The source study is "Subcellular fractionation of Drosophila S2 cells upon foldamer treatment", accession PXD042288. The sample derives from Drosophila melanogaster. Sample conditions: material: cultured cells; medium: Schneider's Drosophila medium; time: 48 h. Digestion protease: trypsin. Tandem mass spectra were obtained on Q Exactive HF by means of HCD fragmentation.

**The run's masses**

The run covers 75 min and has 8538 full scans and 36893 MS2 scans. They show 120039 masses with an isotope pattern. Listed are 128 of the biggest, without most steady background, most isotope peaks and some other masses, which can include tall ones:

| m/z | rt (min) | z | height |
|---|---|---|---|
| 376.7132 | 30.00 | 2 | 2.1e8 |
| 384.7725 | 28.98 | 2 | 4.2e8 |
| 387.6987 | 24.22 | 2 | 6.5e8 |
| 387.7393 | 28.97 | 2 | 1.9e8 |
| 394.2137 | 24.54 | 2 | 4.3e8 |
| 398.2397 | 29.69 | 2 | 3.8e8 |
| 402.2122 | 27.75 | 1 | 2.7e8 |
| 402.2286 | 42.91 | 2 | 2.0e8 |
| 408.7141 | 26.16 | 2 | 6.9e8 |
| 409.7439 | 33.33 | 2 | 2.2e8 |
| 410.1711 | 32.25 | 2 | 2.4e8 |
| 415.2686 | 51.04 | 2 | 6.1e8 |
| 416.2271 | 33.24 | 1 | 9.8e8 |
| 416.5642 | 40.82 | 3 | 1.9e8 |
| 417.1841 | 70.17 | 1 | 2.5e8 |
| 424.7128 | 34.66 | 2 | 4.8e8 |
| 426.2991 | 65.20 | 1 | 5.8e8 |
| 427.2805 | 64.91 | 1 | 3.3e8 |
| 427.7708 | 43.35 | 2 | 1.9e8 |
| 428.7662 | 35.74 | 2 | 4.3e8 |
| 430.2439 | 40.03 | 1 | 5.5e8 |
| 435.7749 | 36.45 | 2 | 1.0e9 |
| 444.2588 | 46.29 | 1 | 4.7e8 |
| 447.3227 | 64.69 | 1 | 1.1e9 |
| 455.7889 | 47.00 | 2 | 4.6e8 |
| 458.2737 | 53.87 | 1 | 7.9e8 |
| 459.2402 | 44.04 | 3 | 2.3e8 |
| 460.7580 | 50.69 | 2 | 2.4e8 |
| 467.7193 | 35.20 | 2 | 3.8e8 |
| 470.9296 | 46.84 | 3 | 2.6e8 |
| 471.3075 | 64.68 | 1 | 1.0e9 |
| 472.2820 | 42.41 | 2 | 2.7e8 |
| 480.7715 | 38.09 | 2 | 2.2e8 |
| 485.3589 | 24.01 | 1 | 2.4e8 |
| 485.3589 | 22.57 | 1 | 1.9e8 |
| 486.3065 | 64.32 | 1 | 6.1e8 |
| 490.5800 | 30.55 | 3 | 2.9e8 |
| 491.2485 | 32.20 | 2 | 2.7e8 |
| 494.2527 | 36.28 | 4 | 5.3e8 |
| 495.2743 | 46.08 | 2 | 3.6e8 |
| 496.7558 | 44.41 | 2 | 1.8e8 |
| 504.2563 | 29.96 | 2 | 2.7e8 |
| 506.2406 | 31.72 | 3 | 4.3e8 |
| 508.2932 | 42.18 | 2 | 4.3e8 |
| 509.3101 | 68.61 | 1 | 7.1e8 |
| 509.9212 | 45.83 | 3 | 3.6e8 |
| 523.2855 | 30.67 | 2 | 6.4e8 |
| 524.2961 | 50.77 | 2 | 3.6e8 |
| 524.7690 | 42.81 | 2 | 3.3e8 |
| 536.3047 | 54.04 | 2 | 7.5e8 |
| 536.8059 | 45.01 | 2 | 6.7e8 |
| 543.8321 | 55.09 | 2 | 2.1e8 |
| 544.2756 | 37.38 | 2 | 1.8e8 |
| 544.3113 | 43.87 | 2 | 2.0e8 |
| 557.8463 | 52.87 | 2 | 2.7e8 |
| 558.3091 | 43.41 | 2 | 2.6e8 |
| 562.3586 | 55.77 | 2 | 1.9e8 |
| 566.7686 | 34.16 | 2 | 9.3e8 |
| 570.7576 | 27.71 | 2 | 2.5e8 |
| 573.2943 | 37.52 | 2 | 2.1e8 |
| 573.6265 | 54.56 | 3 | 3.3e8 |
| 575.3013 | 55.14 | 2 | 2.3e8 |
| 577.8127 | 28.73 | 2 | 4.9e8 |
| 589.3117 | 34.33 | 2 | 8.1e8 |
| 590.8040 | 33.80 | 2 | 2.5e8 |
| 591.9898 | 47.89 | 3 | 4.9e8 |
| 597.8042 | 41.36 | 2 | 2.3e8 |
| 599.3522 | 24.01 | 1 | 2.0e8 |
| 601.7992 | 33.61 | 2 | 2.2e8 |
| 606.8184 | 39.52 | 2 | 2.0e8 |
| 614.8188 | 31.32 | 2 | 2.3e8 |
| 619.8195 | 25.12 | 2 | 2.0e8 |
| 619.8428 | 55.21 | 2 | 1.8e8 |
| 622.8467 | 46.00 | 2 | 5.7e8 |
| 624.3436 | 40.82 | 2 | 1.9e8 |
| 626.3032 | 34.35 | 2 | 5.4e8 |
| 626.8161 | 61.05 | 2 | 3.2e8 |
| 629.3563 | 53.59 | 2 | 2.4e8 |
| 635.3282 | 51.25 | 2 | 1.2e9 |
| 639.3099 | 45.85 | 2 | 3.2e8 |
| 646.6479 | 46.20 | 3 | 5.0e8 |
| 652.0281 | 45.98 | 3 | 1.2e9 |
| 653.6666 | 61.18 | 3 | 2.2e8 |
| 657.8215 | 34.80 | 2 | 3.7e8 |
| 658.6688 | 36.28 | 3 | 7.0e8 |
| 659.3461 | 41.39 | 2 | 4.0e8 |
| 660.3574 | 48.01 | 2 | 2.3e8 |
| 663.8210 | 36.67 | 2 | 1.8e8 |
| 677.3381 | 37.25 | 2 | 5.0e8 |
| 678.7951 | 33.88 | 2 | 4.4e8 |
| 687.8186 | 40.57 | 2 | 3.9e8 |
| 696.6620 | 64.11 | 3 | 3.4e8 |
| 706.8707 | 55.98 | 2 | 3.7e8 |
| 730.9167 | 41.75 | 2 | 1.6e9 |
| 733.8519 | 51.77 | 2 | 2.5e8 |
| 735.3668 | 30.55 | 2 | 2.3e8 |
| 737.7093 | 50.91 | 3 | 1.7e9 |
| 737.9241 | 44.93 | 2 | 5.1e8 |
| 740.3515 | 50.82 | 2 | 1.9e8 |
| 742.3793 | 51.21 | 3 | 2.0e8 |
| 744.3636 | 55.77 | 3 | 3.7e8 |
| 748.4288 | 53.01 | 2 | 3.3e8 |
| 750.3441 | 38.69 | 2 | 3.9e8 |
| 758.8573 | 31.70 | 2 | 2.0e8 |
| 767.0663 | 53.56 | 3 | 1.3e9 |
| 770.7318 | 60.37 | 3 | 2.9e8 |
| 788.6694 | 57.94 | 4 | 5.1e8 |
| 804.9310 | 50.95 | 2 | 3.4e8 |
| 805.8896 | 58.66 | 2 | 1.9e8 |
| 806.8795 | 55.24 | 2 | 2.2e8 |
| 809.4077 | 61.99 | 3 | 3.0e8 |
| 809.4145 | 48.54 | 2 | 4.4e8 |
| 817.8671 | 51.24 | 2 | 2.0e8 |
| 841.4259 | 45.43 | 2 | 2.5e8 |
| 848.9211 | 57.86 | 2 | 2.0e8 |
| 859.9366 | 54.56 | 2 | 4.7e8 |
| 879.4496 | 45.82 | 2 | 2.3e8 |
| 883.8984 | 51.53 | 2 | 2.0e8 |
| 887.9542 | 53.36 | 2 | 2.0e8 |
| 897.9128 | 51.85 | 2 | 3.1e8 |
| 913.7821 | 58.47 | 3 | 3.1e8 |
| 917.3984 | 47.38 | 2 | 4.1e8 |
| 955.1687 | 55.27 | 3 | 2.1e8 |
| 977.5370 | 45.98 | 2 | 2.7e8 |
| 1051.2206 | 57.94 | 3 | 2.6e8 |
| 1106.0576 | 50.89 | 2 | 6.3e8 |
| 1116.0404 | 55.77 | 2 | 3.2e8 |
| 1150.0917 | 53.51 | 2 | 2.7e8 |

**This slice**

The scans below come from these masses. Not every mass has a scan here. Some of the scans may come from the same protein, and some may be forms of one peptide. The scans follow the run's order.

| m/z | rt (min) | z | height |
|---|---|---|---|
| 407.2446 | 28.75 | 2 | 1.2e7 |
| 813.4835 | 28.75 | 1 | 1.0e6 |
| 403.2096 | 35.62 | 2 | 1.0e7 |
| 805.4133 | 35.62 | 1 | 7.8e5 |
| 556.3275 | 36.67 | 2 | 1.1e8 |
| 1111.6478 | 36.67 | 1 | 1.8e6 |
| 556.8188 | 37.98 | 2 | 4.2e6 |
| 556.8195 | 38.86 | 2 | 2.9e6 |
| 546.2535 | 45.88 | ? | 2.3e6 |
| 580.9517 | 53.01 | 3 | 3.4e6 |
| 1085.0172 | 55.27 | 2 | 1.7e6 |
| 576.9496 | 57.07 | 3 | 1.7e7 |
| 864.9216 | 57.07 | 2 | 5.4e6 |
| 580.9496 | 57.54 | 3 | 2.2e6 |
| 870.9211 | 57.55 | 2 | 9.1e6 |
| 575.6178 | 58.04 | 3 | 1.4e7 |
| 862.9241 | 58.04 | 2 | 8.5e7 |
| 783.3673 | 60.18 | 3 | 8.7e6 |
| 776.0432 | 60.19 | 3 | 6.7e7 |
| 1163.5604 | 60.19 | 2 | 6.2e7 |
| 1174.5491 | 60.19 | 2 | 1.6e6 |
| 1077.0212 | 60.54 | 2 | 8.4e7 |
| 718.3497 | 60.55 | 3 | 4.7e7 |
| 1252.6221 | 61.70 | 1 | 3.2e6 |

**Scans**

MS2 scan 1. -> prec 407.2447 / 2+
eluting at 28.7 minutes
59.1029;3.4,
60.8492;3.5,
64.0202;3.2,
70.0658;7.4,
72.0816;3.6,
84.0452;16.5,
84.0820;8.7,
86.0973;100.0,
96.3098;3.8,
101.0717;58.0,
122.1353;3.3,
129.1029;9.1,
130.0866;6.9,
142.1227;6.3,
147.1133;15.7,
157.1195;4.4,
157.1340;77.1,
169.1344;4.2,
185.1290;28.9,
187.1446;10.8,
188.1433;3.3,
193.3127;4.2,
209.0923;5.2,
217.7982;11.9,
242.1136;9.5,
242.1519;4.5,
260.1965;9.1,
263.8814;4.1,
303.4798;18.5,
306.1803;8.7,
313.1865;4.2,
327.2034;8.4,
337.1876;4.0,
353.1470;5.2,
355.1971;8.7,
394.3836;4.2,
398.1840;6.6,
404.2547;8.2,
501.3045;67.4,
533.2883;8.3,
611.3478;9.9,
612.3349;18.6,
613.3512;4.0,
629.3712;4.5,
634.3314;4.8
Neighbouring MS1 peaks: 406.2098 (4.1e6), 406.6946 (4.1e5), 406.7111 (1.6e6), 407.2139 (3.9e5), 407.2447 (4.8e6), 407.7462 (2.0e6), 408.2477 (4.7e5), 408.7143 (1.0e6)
Possible sequences:
#1 ALQPGSIK (confident)
Interpreted peaks: {"immonium P": 70.0658, "immonium Q-NH3": 84.0452, "immonium K-NH3": 84.0820, "immonium L/I": 86.0973, "immonium Q": 101.0717, "y1-H2O+": 129.1029, "y1-NH3+": 130.0866, "y1+": 147.1133, "a2+": 157.1340, "b2+": 185.1290, "int PGS": 242.1136, "y5-H2O++": 242.1519, "y2+": 260.1965, "y6-H2O++": 306.1803, "b3+": 313.1865, "int PGSI": 355.1971, "y4+": 404.2547, "y5+": 501.3045, "y6-H2O+": 611.3478, "y6-NH3+": 612.3349, "y6+": 629.3712}

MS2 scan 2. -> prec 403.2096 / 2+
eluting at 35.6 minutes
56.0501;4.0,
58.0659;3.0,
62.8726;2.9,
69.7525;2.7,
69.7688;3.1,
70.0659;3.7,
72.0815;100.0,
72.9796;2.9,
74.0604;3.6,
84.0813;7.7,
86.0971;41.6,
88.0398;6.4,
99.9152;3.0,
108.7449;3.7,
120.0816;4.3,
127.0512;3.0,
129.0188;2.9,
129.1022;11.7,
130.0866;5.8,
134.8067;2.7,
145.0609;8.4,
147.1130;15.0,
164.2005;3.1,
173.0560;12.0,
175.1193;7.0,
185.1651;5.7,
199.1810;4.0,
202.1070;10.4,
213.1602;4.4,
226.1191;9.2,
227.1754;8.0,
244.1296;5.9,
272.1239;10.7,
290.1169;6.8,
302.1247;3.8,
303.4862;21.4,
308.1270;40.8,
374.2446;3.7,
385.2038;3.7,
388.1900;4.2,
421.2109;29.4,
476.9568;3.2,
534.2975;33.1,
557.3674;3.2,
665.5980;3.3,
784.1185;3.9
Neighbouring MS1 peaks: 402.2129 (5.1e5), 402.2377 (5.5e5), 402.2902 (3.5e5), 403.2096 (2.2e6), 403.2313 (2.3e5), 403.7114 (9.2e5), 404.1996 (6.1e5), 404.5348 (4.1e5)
Possible sequences:
#1 DGVILC[+58.0055]K (probable)
Interpreted peaks: {"immonium V": 72.0815, "immonium K-NH3": 84.0813, "immonium L/I": 86.0971, "a1+": 88.0398, "y1-H2O+": 129.1022, "y1-NH3+": 130.0866, "a2+": 145.0609, "y1+": 147.1130, "b2+": 173.0560, "int VI-CO": 185.1651, "int IL-CO": 199.1810, "int VI": 213.1602, "int IL": 227.1754, "a3+": 244.1296, "b3+": 272.1239, "y2-H2O+": 290.1169, "y2+": 308.1270, "b4+": 385.2038, "int ILC[+58.0055]": 388.1900, "y3+": 421.2109, "y4+": 534.2975}

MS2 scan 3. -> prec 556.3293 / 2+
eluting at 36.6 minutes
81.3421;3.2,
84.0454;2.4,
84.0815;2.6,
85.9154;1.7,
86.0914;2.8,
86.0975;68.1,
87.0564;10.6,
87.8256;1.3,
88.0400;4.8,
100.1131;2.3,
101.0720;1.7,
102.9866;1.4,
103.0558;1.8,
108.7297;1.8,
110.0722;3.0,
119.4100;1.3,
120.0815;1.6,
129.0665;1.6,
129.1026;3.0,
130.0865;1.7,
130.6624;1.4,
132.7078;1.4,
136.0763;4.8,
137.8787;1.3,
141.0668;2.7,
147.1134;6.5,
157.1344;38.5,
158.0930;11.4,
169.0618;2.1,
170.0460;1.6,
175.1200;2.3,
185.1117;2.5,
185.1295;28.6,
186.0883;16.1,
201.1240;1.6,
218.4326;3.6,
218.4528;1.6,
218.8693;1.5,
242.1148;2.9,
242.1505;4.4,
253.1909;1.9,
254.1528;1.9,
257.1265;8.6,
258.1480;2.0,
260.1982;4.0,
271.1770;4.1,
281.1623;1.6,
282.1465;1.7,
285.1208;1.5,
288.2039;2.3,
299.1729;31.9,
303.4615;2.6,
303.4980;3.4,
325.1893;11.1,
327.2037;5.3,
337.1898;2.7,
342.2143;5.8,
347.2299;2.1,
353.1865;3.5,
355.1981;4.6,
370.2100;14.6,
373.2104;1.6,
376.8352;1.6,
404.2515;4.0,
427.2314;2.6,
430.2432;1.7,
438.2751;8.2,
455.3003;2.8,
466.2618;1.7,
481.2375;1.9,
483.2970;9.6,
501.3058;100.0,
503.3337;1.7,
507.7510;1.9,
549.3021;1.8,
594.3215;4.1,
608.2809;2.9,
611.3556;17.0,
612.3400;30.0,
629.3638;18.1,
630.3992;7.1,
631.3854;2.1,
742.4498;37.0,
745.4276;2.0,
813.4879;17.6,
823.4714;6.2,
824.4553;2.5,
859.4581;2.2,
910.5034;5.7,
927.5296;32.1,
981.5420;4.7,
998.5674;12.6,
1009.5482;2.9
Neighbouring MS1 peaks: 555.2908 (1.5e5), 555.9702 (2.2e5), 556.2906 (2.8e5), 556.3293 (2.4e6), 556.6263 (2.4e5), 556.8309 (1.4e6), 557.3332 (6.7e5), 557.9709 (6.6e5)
Against scan 1, the neutral mass is about 298.17 Da heavier. Shared peaks include that scan's y1+, y2+, y4+, y5+ and y6+. Shifted by that mass: that scan's b2+ to 483.2970 (b5+ here), b3+ to 611.3556 (b6+ here).
Possible sequences:
#1 LANALQPGSIK (confident)
Interpreted peaks: {"immonium Q-NH3": 84.0454, "immonium K-NH3": 84.0815, "immonium L/I": 86.0975, "immonium N": 87.0564, "immonium Q": 101.0720, "y1-H2O+": 129.1026, "y1-NH3+": 130.0865, "y1+": 147.1134, "a2+": 157.1344, "int AN-CO": 158.0930, "b2+": 185.1295, "int AN": 186.0883, "int SI": 201.1240, "int PGS": 242.1148, "y5-H2O++": 242.1505, "int ANA": 257.1265, "int GSI": 258.1480, "y2+": 260.1982, "a3+": 271.1770, "b3-H2O+": 281.1623, "b3-NH3+": 282.1465, "b3+": 299.1729, "a4+": 342.2143, "y3+": 347.2299, "b4-NH3+": 353.1865, "int PGSI": 355.1981, "b4+": 370.2100, "y4+": 404.2515, "int NALQ": 427.2314, "a5+": 455.3003, "b5+": 483.2970, "y5+": 501.3058, "b6-NH3+": 594.3215, "b6+": 611.3556, "y6-NH3+": 612.3400, "y6+": 629.3638, "y7+": 742.4498, "y8+": 813.4879, "y9-NH3+": 910.5034, "y9+": 927.5296, "y10-NH3+": 981.5420, "y10+": 998.5674}

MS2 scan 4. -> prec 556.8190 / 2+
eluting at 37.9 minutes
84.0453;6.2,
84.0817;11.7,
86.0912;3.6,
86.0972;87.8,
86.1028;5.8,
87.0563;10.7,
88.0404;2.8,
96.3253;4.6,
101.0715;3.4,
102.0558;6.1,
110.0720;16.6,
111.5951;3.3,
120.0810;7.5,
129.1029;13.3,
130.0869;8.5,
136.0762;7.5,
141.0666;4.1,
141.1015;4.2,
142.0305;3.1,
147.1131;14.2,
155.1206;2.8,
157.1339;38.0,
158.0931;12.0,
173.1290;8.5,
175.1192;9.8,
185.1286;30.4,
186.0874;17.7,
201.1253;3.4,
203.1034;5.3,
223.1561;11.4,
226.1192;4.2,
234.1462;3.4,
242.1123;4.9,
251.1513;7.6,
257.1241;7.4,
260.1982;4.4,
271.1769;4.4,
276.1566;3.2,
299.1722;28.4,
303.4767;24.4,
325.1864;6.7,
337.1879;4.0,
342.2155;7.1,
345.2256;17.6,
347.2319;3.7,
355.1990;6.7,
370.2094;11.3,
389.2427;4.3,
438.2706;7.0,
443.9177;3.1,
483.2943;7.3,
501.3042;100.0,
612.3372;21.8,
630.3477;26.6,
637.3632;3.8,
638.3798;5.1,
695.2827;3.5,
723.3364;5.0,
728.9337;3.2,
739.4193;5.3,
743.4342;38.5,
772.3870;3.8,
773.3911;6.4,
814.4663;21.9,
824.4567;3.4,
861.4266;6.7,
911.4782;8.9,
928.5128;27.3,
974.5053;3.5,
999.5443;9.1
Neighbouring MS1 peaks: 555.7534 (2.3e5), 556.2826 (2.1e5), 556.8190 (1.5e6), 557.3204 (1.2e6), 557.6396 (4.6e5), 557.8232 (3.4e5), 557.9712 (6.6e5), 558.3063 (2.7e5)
Compared with scan 3, the neutral mass is about 0.98 Da heavier. Shared peaks include that scan's b2+, b3+, b4+, b5+, y1+, y2+, y3+ and y5+. Shifted by that mass: scan 3's b6+ to 612.3372, y6+ to 630.3477, y7+ to 743.4342, y8+ to 814.4663, y9+ to 928.5128.
Possible sequences:
#1 LANALQ[Deamidated]PGSIK (confident)
Interpreted peaks: {"immonium K-NH3": 84.0817, "immonium L/I": 86.0972, "immonium N": 87.0563, "y1-H2O+": 129.1029, "y1-NH3+": 130.0869, "y1+": 147.1131, "a2+": 157.1339, "int AN-CO": 158.0931, "int SI-CO": 173.1290, "b2+": 185.1286, "int AN": 186.0874, "int SI": 201.1253, "int PGS": 242.1123, "int ANA": 257.1241, "y2+": 260.1982, "a3+": 271.1769, "b3+": 299.1722, "a4+": 342.2155, "y3+": 347.2319, "int PGSI": 355.1990, "b4+": 370.2094, "b5+": 483.2943, "y5+": 501.3042, "b6+": 612.3372, "y6+": 630.3477, "y7+": 743.4342, "y8+": 814.4663, "y9-NH3+": 911.4782, "y9+": 928.5128, "y10+": 999.5443}

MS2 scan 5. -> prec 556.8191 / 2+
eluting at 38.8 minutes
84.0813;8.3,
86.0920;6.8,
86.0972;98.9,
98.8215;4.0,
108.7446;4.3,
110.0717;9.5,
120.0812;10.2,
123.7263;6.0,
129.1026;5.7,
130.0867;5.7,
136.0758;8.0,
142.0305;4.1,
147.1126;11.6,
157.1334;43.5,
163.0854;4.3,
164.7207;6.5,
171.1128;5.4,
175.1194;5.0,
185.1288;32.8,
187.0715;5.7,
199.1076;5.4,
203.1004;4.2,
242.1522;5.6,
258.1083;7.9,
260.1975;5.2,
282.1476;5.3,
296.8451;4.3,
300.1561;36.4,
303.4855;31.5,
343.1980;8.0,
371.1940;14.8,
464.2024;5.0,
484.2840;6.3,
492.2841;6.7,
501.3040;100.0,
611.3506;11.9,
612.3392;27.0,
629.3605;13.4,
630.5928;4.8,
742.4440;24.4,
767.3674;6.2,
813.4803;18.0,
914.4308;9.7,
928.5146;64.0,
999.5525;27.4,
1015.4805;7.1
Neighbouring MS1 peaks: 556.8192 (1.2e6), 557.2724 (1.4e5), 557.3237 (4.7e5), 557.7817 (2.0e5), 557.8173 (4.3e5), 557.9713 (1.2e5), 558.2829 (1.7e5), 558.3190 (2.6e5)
The same precursor as scan 4. A modification may sit on another residue here, which would move the fragments between the two sites. Recurring here: scan 4's b2+, b6+, y1+, y2+, y5+, y9+ and y10+.
Possible sequences:
#1 LAN[Deamidated]ALQPGSIK (confident)
Interpreted peaks: {"immonium K-NH3": 84.0813, "immonium L/I": 86.0972, "y1-H2O+": 129.1026, "y1-NH3+": 130.0867, "y1+": 147.1126, "a2+": 157.1334, "b2+": 185.1288, "int AN[Deamidated]": 187.0715, "y5-H2O++": 242.1522, "int AN[Deamidated]A": 258.1083, "y2+": 260.1975, "b3-H2O+": 282.1476, "b3+": 300.1561, "a4+": 343.1980, "b4+": 371.1940, "b5+": 484.2840, "y5+": 501.3040, "y6-H2O+": 611.3506, "b6+": 612.3392, "y6+": 629.3605, "y7+": 742.4440, "y8+": 813.4803, "y9+": 928.5146, "y10+": 999.5525}

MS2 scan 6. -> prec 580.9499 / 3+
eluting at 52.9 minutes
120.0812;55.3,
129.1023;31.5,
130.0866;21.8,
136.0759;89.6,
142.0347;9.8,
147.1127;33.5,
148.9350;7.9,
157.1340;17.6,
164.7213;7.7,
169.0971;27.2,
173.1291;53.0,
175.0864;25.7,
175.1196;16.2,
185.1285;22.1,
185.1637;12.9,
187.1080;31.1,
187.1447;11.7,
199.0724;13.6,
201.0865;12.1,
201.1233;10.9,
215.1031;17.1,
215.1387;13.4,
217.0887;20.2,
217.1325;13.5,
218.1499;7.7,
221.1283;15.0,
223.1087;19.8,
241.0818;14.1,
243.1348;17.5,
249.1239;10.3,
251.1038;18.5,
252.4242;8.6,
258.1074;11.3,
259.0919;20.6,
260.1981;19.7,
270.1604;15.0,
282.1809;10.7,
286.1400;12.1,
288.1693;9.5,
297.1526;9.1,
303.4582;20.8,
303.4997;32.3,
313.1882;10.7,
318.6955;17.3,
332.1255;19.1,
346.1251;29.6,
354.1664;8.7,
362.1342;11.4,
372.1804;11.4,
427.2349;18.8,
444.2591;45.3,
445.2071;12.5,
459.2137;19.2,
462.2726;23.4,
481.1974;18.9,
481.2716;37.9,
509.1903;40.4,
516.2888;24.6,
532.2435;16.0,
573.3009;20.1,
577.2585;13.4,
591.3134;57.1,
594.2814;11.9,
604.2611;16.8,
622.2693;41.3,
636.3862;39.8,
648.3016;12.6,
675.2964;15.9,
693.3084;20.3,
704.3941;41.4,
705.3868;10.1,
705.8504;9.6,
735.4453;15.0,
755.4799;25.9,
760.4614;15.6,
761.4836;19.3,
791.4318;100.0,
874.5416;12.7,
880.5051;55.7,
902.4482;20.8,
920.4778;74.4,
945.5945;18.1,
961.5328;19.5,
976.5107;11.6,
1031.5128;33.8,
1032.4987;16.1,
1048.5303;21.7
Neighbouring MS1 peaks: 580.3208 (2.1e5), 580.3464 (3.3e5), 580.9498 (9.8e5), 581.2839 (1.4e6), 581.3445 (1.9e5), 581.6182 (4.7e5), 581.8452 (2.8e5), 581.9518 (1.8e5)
Possible sequences:
#1 YSEELAQESLEW[Oxidation]IK (probable)
Interpreted peaks: {"y1-H2O+": 129.1023, "y1-NH3+": 130.0866, "immonium Y": 136.0759, "y1+": 147.1127, "a2+": 223.1087, "b2+": 251.1038, "y2+": 260.1981, "int LAQ": 313.1882, "int SEE": 346.1251, "b3-H2O+": 362.1342, "y3-H2O+": 444.2591, "int LEW[Oxidation]": 445.2071, "y3+": 462.2726, "b4+": 509.1903, "int SLEW[Oxidation]": 532.2435, "y4-H2O+": 573.3009, "y4+": 591.3134, "a5+": 594.2814, "b5-H2O+": 604.2611, "b5+": 622.2693, "b6-H2O+": 675.2964, "b6+": 693.3084, "y5+": 704.3941, "y6+": 791.4318, "y7-H2O+": 902.4482, "y7+": 920.4778, "y8-NH3+": 1031.5128, "y8+": 1048.5303}

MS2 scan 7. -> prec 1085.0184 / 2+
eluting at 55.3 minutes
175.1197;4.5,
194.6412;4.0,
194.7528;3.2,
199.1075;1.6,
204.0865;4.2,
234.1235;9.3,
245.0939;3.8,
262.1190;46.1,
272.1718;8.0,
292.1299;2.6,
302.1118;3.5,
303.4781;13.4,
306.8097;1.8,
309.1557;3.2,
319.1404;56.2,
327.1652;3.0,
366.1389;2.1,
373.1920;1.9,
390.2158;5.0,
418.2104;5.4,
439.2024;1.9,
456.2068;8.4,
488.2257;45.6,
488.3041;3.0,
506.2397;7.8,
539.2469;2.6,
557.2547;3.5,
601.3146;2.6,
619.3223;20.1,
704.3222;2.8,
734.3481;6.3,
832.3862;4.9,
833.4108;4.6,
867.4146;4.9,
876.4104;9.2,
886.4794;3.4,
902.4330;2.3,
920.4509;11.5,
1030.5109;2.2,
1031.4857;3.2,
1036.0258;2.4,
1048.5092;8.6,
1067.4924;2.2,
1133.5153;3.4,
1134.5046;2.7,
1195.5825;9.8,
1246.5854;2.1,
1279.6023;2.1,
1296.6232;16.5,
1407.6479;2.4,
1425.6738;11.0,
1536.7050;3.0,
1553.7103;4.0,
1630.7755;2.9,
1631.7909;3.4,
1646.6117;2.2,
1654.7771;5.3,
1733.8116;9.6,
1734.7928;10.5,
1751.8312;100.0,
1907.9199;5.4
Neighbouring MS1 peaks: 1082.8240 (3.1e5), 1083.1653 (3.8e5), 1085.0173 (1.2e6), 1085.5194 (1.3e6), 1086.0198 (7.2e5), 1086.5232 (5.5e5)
Possible sequences:
#1 NFGVPTQETFQSVDLW[Oxidation]ER (likely)
Interpreted peaks: {"y1+": 175.1197, "int PT": 199.1075, "a2+": 234.1235, "b2-NH3+": 245.0939, "b2+": 262.1190, "b3-NH3+": 302.1118, "int PTQ-H2O": 309.1557, "b3+": 319.1404, "int PTQ": 327.1652, "a4+": 390.2158, "b4+": 418.2104, "int PTQE": 456.2068, "y3-H2O+": 488.2257, "y3+": 506.2397, "int PTQET": 557.2547, "y4-H2O+": 601.3146, "y4+": 619.3223, "y5+": 734.3481, "y6+": 833.4108, "y14-H2O++": 867.4146, "y14++": 876.4104, "y7-H2O+": 902.4330, "y7+": 920.4509, "y8-H2O+": 1030.5109, "y8-NH3+": 1031.4857, "y8+": 1048.5092, "y9+": 1195.5825, "y10-NH3+": 1279.6023, "y10+": 1296.6232, "y11-H2O+": 1407.6479, "y11+": 1425.6738, "y12-NH3+": 1536.7050, "y12+": 1553.7103, "y13+": 1654.7771, "y14-H2O+": 1733.8116, "y14-NH3+": 1734.7928, "y14+": 1751.8312, "y16+": 1907.9199}

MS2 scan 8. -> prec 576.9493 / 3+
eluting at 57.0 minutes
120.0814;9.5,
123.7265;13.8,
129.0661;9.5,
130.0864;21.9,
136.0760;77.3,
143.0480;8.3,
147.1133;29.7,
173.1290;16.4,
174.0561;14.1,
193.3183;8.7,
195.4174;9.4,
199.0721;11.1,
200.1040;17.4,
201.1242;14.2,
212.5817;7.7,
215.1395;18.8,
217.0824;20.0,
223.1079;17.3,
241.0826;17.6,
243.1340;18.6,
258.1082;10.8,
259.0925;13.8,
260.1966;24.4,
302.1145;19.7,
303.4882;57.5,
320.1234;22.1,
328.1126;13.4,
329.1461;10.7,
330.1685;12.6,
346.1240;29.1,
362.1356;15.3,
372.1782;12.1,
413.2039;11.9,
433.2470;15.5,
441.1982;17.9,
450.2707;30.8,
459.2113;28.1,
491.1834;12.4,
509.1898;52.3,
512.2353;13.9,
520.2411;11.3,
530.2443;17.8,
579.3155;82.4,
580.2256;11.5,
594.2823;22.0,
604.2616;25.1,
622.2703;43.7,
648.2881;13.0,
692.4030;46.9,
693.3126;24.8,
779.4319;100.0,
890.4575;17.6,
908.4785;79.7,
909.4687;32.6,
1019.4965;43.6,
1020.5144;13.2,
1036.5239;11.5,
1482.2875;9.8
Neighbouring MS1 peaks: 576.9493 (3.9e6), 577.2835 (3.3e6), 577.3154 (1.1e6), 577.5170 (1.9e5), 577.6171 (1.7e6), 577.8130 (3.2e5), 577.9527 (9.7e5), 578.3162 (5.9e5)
Compared with scan 6, this peptide measures about 12.00 Da lighter. Shared peaks include that scan's b4+, b5+, b6+, y1+ and y2+. Shifted by that mass: that scan's y3+ to 450.2707, y4+ to 579.3155, y5+ to 692.4030, y6+ to 779.4319, y7+ to 908.4785.
Possible sequences:
#1 YSEELAQESLEW[Trp->Kynurenin]IK (probable)
Interpreted peaks: {"y1-NH3+": 130.0864, "immonium Y": 136.0760, "y1+": 147.1133, "int SL-CO": 173.1290, "int SE-H2O": 199.0721, "int AQ": 200.1040, "int SL": 201.1242, "int EL-CO": 215.1395, "int SE": 217.0824, "a2+": 223.1079, "int EE-H2O": 241.0826, "int EL": 243.1340, "int QE": 258.1082, "int EE": 259.0925, "y2+": 260.1966, "int EW[Trp->Kynurenin]-H2O": 302.1145, "int EW[Trp->Kynurenin]": 320.1234, "int SEE-H2O": 328.1126, "int AQE": 329.1461, "int ESL": 330.1685, "int SEE": 346.1240, "b3-H2O+": 362.1356, "int EEL": 372.1782, "y3-NH3+": 433.2470, "y3+": 450.2707, "int SEEL": 459.2113, "b4-H2O+": 491.1834, "b4+": 509.1898, "int SLEW[Trp->Kynurenin]": 520.2411, "y4+": 579.3155, "a5+": 594.2823, "b5-H2O+": 604.2616, "b5+": 622.2703, "y5+": 692.4030, "b6+": 693.3126, "y6+": 779.4319, "y7-H2O+": 890.4575, "y7+": 908.4785, "y8-NH3+": 1019.4965, "y8+": 1036.5239}

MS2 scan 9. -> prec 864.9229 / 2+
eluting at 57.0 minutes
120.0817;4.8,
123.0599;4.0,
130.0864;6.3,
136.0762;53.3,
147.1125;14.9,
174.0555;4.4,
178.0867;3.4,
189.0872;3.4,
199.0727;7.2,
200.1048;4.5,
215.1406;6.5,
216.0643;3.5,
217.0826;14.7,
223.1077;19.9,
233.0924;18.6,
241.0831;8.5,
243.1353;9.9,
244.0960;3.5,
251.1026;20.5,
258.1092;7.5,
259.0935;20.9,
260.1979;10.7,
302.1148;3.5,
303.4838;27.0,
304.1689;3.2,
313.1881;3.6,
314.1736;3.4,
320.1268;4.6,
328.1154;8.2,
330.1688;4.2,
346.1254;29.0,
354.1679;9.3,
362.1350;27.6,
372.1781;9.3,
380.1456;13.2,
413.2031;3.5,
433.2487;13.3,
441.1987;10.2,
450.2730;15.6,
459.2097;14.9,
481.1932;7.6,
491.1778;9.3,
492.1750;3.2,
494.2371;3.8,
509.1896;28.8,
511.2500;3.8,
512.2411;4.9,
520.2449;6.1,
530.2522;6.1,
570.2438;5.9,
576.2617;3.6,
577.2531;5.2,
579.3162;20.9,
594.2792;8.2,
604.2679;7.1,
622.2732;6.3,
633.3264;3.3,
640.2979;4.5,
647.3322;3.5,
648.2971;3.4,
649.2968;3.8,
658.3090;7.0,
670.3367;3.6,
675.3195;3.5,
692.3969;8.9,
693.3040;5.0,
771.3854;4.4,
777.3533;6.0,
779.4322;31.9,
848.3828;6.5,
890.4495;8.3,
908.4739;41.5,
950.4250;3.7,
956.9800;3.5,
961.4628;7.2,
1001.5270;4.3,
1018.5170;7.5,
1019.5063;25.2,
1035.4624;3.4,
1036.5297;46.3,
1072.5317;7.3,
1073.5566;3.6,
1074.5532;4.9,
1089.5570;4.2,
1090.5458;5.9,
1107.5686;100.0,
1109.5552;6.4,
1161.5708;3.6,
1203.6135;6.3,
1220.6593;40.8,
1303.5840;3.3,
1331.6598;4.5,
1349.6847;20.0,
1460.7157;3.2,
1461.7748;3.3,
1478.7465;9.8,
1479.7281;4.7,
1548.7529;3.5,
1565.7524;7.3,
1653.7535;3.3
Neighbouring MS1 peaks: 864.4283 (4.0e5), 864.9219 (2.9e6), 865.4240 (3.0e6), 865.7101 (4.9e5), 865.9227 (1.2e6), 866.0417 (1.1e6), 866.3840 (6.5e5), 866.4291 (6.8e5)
The same neutral mass as scan 8, in a different charge state and at about the same time. Recurring here: scan 8's y1+, y2+, y3+, y4+, y5+, y6+, y7+ and y8+.
Possible sequences:
#1 YSEELAQESLEW[Trp->Kynurenin]IK (probable)
Interpreted peaks: {"y1-NH3+": 130.0864, "immonium Y": 136.0762, "y1+": 147.1125, "int SE-CO": 189.0872, "int SE-H2O": 199.0727, "int AQ": 200.1048, "int EL-CO": 215.1406, "int SE": 217.0826, "a2+": 223.1077, "b2-H2O+": 233.0924, "int EE-H2O": 241.0831, "int EL": 243.1353, "b2+": 251.1026, "int QE": 258.1092, "int EE": 259.0935, "y2+": 260.1979, "int EW[Trp->Kynurenin]-H2O": 302.1148, "int W[Trp->Kynurenin]I": 304.1689, "int LAQ": 313.1881, "int ELA": 314.1736, "int EW[Trp->Kynurenin]": 320.1268, "int SEE-H2O": 328.1154, "int ESL": 330.1688, "int SEE": 346.1254, "int EEL-H2O": 354.1679, "b3-H2O+": 362.1350, "int EEL": 372.1781, "b3+": 380.1456, "y3-NH3+": 433.2487, "y3+": 450.2730, "int SEEL": 459.2097, "a4+": 481.1932, "b4-H2O+": 491.1778, "b4+": 509.1896, "int SLEW[Trp->Kynurenin]": 520.2449, "y4+": 579.3162, "a5+": 594.2792, "b5-H2O+": 604.2679, "b5+": 622.2732, "y5+": 692.3969, "b6+": 693.3040, "y6+": 779.4322, "y7-H2O+": 890.4495, "y7+": 908.4739, "b8+": 950.4250, "y8-H2O+": 1018.5170, "y8-NH3+": 1019.5063, "y8+": 1036.5297, "y9-H2O+": 1089.5570, "y9-NH3+": 1090.5458, "y9+": 1107.5686, "y10-NH3+": 1203.6135, "y10+": 1220.6593, "y11+": 1349.6847, "y12-H2O+": 1460.7157, "y12+": 1478.7465, "y13-NH3+": 1548.7529, "y13+": 1565.7524}

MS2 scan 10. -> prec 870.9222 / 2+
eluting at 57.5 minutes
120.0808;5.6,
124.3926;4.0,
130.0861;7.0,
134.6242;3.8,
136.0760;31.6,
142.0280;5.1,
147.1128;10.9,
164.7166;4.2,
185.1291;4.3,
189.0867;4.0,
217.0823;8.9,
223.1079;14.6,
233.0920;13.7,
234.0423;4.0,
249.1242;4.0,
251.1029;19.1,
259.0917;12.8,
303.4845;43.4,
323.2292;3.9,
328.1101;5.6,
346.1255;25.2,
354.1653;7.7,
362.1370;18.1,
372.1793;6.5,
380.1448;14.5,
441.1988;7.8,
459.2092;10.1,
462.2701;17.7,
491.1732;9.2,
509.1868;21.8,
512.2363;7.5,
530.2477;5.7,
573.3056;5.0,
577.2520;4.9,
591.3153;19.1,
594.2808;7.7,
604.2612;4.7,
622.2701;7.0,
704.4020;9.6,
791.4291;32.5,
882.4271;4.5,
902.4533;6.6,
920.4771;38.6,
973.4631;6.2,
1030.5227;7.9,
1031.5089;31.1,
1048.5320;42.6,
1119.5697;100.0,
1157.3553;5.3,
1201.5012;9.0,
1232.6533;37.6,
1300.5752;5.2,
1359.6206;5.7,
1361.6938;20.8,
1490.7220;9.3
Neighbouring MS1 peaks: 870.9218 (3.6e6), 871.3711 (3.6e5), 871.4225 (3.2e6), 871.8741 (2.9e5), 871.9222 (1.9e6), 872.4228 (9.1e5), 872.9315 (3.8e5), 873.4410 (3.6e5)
Same neutral mass as scan 6, at another charge, but 5 min later. The peaks in common include scan 6's b5+, y1+, y3+, y4+, y5+, y6+, y7+ and y8+.
Possible sequences:
#1 YSEELAQESLEW[Oxidation]IK (likely)
Interpreted peaks: {"y1-NH3+": 130.0861, "immonium Y": 136.0760, "y1+": 147.1128, "int LA": 185.1291, "int SE-CO": 189.0867, "int SE": 217.0823, "a2+": 223.1079, "b2-H2O+": 233.0920, "b2+": 251.1029, "int EE": 259.0917, "int SEE": 346.1255, "int EEL-H2O": 354.1653, "b3-H2O+": 362.1370, "int EEL": 372.1793, "b3+": 380.1448, "int SEEL": 459.2092, "y3+": 462.2701, "b4-H2O+": 491.1732, "b4+": 509.1868, "y4-H2O+": 573.3056, "y4+": 591.3153, "a5+": 594.2808, "b5-H2O+": 604.2612, "b5+": 622.2701, "y5+": 704.4020, "y6+": 791.4291, "y7-H2O+": 902.4533, "y7+": 920.4771, "y8-H2O+": 1030.5227, "y8-NH3+": 1031.5089, "y8+": 1048.5320, "y9+": 1119.5697, "y10+": 1232.6533, "y11+": 1361.6938, "y12+": 1490.7220}

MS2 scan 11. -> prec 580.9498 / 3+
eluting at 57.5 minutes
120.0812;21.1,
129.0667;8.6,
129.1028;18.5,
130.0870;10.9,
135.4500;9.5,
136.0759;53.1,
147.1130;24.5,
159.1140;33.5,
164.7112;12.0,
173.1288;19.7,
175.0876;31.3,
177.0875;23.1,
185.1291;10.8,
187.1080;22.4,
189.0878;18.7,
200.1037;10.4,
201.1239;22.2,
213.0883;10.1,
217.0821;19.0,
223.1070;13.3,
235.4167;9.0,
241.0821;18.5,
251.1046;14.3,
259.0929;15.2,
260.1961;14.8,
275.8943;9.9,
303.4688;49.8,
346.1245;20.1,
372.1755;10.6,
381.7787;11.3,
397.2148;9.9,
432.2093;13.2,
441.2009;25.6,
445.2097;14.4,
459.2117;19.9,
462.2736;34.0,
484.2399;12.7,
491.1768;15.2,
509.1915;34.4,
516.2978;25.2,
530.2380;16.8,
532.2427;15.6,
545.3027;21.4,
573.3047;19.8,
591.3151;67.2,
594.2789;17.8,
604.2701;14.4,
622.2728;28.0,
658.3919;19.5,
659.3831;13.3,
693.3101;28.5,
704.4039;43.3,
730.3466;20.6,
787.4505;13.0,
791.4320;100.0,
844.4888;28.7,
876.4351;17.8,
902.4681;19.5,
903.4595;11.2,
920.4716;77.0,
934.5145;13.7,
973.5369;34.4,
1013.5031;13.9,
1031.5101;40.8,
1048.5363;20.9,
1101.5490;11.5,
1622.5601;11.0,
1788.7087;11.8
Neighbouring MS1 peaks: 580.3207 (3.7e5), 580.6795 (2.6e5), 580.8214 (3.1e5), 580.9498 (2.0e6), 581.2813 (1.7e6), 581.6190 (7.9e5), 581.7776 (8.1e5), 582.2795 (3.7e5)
Same precursor as scan 6, but 5 min later. Shared peaks include that scan's y1+, y2+, y3+, y4+, y5+, y6+, y7+ and y8+.
Possible sequences:
#1 YSEELAQESLEW[Oxidation]IK (probable)
Interpreted peaks: {"y1-H2O+": 129.1028, "y1-NH3+": 130.0870, "immonium Y": 136.0759, "y1+": 147.1130, "int SL-CO": 173.1288, "int LA": 185.1291, "int SE-CO": 189.0878, "int AQ": 200.1037, "int SL": 201.1239, "int SE": 217.0821, "a2+": 223.1070, "int EE-H2O": 241.0821, "b2+": 251.1046, "int EE": 259.0929, "y2+": 260.1961, "int SEE": 346.1245, "int EEL": 372.1755, "int LEW[Oxidation]": 445.2097, "int SEEL": 459.2117, "y3+": 462.2736, "b4-H2O+": 491.1768, "b4+": 509.1915, "int SLEW[Oxidation]": 532.2427, "y4-H2O+": 573.3047, "y4+": 591.3151, "a5+": 594.2789, "b5-H2O+": 604.2701, "b5+": 622.2728, "b6+": 693.3101, "y5+": 704.4039, "y6+": 791.4320, "y7-H2O+": 902.4681, "y7-NH3+": 903.4595, "y7+": 920.4716, "y8-NH3+": 1031.5101, "y8+": 1048.5363, "y9-H2O+": 1101.5490}

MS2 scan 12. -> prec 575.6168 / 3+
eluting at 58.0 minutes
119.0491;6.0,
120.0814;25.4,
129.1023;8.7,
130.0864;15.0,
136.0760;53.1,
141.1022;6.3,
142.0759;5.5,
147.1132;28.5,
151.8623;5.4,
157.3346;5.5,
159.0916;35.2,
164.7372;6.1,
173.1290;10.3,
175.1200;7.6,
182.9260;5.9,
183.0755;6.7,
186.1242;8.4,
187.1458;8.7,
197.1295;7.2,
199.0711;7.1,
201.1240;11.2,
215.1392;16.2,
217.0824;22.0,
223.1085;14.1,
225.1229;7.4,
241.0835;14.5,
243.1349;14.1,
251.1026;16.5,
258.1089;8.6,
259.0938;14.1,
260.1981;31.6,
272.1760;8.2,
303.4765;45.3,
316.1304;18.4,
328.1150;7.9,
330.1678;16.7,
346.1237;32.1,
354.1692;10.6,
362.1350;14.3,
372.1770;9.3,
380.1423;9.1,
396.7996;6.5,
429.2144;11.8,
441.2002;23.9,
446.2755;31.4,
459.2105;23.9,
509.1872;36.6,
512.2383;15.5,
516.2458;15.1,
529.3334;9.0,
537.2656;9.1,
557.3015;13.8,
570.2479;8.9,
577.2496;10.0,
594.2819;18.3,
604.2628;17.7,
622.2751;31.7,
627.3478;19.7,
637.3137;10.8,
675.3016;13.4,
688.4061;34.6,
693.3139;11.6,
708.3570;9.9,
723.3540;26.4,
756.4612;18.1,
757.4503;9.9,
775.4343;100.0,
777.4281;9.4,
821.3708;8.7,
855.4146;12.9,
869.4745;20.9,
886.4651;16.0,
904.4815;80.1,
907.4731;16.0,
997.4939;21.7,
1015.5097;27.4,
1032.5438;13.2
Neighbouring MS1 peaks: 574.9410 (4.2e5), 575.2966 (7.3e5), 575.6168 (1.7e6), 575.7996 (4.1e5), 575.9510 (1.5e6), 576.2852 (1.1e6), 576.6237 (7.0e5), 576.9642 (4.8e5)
Compared with scan 8, this peptide measures about 4.00 Da lighter. The peaks in common include scan 8's b4+, b5+, b6+, y1+ and y2+. Moved by the same mass: scan 8's y3+ to 446.2755, y5+ to 688.4061, y6+ to 775.4343, y7+ to 904.4815, y8+ to 1032.5438.
Possible sequences:
#1 YSEELAQESLEWIK (confident)
Interpreted peaks: {"y1-H2O+": 129.1023, "y1-NH3+": 130.0864, "immonium Y": 136.0760, "y1+": 147.1132, "immonium W": 159.0916, "int SL-CO": 173.1290, "int SE-H2O": 199.0711, "int SL": 201.1240, "int EL-CO": 215.1392, "int SE": 217.0824, "a2+": 223.1085, "int EL-H2O": 225.1229, "int EE-H2O": 241.0835, "int EL": 243.1349, "b2+": 251.1026, "int QE": 258.1089, "int EE": 259.0938, "y2+": 260.1981, "int EW": 316.1304, "int SEE-H2O": 328.1150, "int ESL": 330.1678, "int SEE": 346.1237, "int EEL-H2O": 354.1692, "b3-H2O+": 362.1350, "int EEL": 372.1770, "b3+": 380.1423, "int LEW": 429.2144, "y3+": 446.2755, "int SEEL": 459.2105, "b4+": 509.1872, "int SLEW": 516.2458, "y4-H2O+": 557.3015, "a5+": 594.2819, "b5-H2O+": 604.2628, "b5+": 622.2751, "b6-H2O+": 675.3016, "y5+": 688.4061, "b6+": 693.3139, "y6+": 775.4343, "b7+": 821.3708, "y7-H2O+": 886.4651, "y7+": 904.4815, "y8-NH3+": 1015.5097, "y8+": 1032.5438}

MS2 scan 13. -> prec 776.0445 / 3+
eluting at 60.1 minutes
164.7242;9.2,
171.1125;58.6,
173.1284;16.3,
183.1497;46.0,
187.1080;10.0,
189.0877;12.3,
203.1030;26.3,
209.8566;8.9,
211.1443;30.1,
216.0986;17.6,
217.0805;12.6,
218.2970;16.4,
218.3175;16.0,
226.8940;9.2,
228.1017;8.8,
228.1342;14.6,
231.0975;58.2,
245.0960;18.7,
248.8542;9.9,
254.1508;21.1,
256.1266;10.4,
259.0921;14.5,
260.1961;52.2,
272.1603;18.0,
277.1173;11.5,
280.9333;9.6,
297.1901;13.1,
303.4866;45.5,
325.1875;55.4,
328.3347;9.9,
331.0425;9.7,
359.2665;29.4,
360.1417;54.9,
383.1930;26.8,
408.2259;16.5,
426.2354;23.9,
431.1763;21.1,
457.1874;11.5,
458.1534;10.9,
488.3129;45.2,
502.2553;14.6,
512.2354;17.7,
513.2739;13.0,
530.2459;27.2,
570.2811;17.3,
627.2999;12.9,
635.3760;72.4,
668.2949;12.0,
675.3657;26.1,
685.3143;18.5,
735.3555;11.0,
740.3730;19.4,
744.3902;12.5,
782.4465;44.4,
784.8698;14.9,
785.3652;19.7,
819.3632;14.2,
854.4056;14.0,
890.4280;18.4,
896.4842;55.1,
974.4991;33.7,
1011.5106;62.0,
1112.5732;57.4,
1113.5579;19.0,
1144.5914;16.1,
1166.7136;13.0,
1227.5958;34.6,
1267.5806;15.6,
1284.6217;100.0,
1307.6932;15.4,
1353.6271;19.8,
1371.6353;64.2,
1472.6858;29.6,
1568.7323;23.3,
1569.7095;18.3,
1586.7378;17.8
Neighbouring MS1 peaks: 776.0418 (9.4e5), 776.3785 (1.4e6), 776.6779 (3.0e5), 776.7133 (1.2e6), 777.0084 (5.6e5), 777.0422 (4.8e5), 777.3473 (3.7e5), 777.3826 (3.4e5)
Possible sequences:
#1 AVTEEPINTSGDTDNFFEVLK (confident)
Interpreted peaks: {"b2+": 171.1125, "int PI-CO": 183.1497, "int TS": 189.0877, "int TE-CO": 203.1030, "int PI": 211.1443, "int NT": 216.0986, "int DT": 217.0805, "int IN": 228.1342, "int TE": 231.0975, "b3-H2O+": 254.1508, "int EE": 259.0921, "y2+": 260.1961, "b3+": 272.1603, "int FE": 277.1173, "int PIN": 325.1875, "y3+": 359.2665, "int TEE": 360.1417, "b4-H2O+": 383.1930, "int PINT": 426.2354, "y4+": 488.3129, "b5-H2O+": 512.2354, "b5+": 530.2459, "b6+": 627.2999, "y5+": 635.3760, "b7+": 740.3730, "y6+": 782.4465, "y14-H2O++": 784.8698, "y14-NH3++": 785.3652, "y16-NH3++": 890.4280, "y7+": 896.4842, "y8+": 1011.5106, "y9+": 1112.5732, "y10+": 1227.5958, "y11-NH3+": 1267.5806, "y11+": 1284.6217, "y12-H2O+": 1353.6271, "y12+": 1371.6353, "y13+": 1472.6858, "y14-H2O+": 1568.7323, "y14-NH3+": 1569.7095, "y14+": 1586.7378}

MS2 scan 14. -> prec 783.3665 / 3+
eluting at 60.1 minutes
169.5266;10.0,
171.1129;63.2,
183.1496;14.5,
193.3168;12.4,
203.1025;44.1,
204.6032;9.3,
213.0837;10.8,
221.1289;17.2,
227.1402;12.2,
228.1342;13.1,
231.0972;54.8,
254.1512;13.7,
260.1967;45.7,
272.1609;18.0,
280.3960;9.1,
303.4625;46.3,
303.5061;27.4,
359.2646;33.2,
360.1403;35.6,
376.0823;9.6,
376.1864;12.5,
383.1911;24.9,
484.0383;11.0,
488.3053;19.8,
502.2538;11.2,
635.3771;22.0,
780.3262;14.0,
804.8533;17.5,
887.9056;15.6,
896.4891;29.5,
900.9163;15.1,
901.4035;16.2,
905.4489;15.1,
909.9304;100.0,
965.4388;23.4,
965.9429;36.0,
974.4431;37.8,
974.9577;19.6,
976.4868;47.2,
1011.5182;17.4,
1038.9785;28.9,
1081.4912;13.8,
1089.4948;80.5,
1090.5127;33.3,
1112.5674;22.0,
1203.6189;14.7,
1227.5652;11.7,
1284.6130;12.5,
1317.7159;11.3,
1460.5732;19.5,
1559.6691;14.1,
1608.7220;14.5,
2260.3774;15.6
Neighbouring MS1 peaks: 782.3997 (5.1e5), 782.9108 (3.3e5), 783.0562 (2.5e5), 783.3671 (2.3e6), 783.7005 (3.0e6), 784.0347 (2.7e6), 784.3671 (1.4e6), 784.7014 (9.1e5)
Possible sequences: unassigned

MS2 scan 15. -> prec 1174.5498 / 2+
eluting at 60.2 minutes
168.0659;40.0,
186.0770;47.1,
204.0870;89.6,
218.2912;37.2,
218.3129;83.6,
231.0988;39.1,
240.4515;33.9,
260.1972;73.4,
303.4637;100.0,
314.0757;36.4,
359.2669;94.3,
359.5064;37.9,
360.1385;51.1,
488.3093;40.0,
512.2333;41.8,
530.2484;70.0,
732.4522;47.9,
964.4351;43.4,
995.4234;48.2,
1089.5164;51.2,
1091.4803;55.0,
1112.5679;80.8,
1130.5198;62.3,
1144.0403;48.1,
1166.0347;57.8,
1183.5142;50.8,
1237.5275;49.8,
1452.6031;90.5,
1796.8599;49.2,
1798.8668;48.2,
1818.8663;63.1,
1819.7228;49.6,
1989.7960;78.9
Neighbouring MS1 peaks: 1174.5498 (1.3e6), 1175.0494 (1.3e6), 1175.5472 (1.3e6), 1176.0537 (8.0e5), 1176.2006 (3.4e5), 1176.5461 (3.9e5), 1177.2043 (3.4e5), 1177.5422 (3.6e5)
Possible sequences:
#1 AVTEEPINTSGDTDNFFEVLK with a sodium ion in place of a proton (+21.982 Da); the site is not settled (possible)
Interpreted peaks: {"int TE": 231.0988, "y2+": 260.1972, "y3+": 359.2669, "y4+": 488.3093, "b5-H2O+": 512.2333, "b5+": 530.2484, "y19++": 1089.5164, "y9+": 1112.5679, "y20-NH3++": 1130.5198, "precursor-NH3++": 1166.0347, "b14+": 1452.6031, "y16+": 1818.8663}

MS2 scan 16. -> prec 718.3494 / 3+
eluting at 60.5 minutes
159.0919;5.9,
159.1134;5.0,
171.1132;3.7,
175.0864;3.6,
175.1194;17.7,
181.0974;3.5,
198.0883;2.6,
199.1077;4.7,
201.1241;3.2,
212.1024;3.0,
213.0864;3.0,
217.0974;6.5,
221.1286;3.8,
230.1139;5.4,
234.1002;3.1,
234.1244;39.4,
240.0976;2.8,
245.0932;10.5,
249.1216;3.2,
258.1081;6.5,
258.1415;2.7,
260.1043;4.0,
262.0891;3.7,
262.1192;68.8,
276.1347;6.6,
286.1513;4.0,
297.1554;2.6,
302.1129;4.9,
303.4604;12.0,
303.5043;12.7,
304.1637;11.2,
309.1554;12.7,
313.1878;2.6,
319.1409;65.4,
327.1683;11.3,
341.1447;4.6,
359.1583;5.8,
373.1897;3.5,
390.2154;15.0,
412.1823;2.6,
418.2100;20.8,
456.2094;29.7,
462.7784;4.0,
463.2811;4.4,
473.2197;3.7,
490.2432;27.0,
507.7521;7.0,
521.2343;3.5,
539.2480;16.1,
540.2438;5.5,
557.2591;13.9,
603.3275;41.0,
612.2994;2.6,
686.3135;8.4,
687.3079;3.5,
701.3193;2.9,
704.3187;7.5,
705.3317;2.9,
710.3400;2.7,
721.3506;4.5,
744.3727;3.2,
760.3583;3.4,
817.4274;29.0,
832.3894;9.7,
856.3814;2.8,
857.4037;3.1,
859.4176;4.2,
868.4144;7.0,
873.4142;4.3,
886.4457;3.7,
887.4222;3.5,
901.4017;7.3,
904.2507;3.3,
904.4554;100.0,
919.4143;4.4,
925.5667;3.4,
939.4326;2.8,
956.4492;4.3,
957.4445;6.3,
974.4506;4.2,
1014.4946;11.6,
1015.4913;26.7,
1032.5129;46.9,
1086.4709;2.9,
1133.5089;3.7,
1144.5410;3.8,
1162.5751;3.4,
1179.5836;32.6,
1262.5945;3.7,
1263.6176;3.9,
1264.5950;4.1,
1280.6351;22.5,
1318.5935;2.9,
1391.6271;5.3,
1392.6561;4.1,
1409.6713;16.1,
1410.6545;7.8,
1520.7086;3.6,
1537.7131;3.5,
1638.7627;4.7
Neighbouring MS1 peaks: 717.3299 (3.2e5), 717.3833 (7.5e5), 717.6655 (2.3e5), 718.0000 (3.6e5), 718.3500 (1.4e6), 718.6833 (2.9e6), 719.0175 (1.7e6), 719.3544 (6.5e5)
Possible sequences:
#1 NFGVPTQETFQSVDLWER (confident)
Interpreted peaks: {"immonium W": 159.0919, "int PT-CO": 171.1132, "y1+": 175.1194, "int PT-H2O": 181.0974, "int PT": 199.1077, "int TQ-H2O": 212.1024, "int TQ": 230.1139, "a2+": 234.1244, "int QE-H2O": 240.0976, "b2-NH3+": 245.0932, "int QE": 258.1081, "b2+": 262.1192, "int FQ": 276.1347, "y2-H2O+": 286.1513, "b3-NH3+": 302.1129, "y2+": 304.1637, "int PTQ-H2O": 309.1554, "b3+": 319.1409, "int PTQ": 327.1683, "int TQE-H2O": 341.1447, "int TQE": 359.1583, "a4+": 390.2154, "b4+": 418.2100, "int PTQE": 456.2094, "y3-NH3+": 473.2197, "y3+": 490.2432, "y8-H2O++": 507.7521, "int PTQET": 557.2591, "y4+": 603.3275, "y5-NH3+": 701.3193, "y11++": 705.3317, "b7+": 744.3727, "y12-H2O++": 760.3583, "y6+": 817.4274, "b8-NH3+": 856.3814, "y14-H2O++": 859.4176, "y14++": 868.4144, "b8+": 873.4142, "y7-H2O+": 886.4457, "y7-NH3+": 887.4222, "y7+": 904.4554, "b9-H2O+": 956.4492, "b9-NH3+": 957.4445, "b9+": 974.4506, "y8-H2O+": 1014.4946, "y8-NH3+": 1015.4913, "y8+": 1032.5129, "y9+": 1179.5836, "y10-NH3+": 1263.6176, "y10+": 1280.6351, "y11-NH3+": 1392.6561, "y11+": 1409.6713, "y12-NH3+": 1520.7086, "y13+": 1638.7627}

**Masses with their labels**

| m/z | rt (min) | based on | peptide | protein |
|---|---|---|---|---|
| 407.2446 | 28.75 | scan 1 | ALQPGSIK | Chd64 |
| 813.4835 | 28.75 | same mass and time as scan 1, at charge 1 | ALQPGSIK | Chd64 |
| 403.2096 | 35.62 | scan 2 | DGVILC[+58.0055]K | Chd64 |
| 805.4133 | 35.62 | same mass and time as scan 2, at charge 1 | DGVILC[+58.0055]K | Chd64 |
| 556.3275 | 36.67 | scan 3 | LANALQPGSIK | Chd64 |
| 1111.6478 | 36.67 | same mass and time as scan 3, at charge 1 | LANALQPGSIK | Chd64 |
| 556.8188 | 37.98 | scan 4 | LANALQ[Deamidated]PGSIK | Chd64 |
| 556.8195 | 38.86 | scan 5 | LAN[Deamidated]ALQPGSIK | Chd64 |
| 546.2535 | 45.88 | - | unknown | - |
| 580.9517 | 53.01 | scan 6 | YSEELAQESLEW[Oxidation]IK | Chd64 |
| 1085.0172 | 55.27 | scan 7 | NFGVPTQETFQSVDLW[Oxidation]ER (uncertain) | Chd64, if the peptide is right |
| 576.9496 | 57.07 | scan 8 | YSEELAQESLEW[Trp->Kynurenin]IK | Chd64 |
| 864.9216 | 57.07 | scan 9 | YSEELAQESLEW[Trp->Kynurenin]IK | Chd64 |
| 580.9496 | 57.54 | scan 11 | YSEELAQESLEW[Oxidation]IK | Chd64 |
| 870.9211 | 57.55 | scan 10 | YSEELAQESLEW[Oxidation]IK (uncertain) | Chd64, if the peptide is right |
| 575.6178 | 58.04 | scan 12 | YSEELAQESLEWIK | Chd64 |
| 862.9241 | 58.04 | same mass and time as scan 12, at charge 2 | YSEELAQESLEWIK | Chd64 |
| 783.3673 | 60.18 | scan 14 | unknown | - |
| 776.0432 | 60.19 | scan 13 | AVTEEPINTSGDTDNFFEVLK | Chd64 |
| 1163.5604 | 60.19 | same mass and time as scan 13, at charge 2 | AVTEEPINTSGDTDNFFEVLK | Chd64 |
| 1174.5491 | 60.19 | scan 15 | AVTEEPINTSGDTDNFFEVLK plus a sodium ion in place of a proton (+21.982 Da), site not determined (only a guess) | Chd64, if the peptide is right |
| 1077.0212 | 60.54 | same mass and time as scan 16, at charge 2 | NFGVPTQETFQSVDLWER | Chd64 |
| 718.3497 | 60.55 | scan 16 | NFGVPTQETFQSVDLWER | Chd64 |
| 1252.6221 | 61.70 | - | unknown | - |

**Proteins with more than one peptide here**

- Scans 1, 2, 3, 4, 5, 6, 8, 9, 11, 12, 13 and 16: 6 peptides of Transgelin (Chd64, Q9VZI1). These scans cover residues 23-75 and 99-116 of its 188 residues. Scans 7, 10 and 15 may belong here too.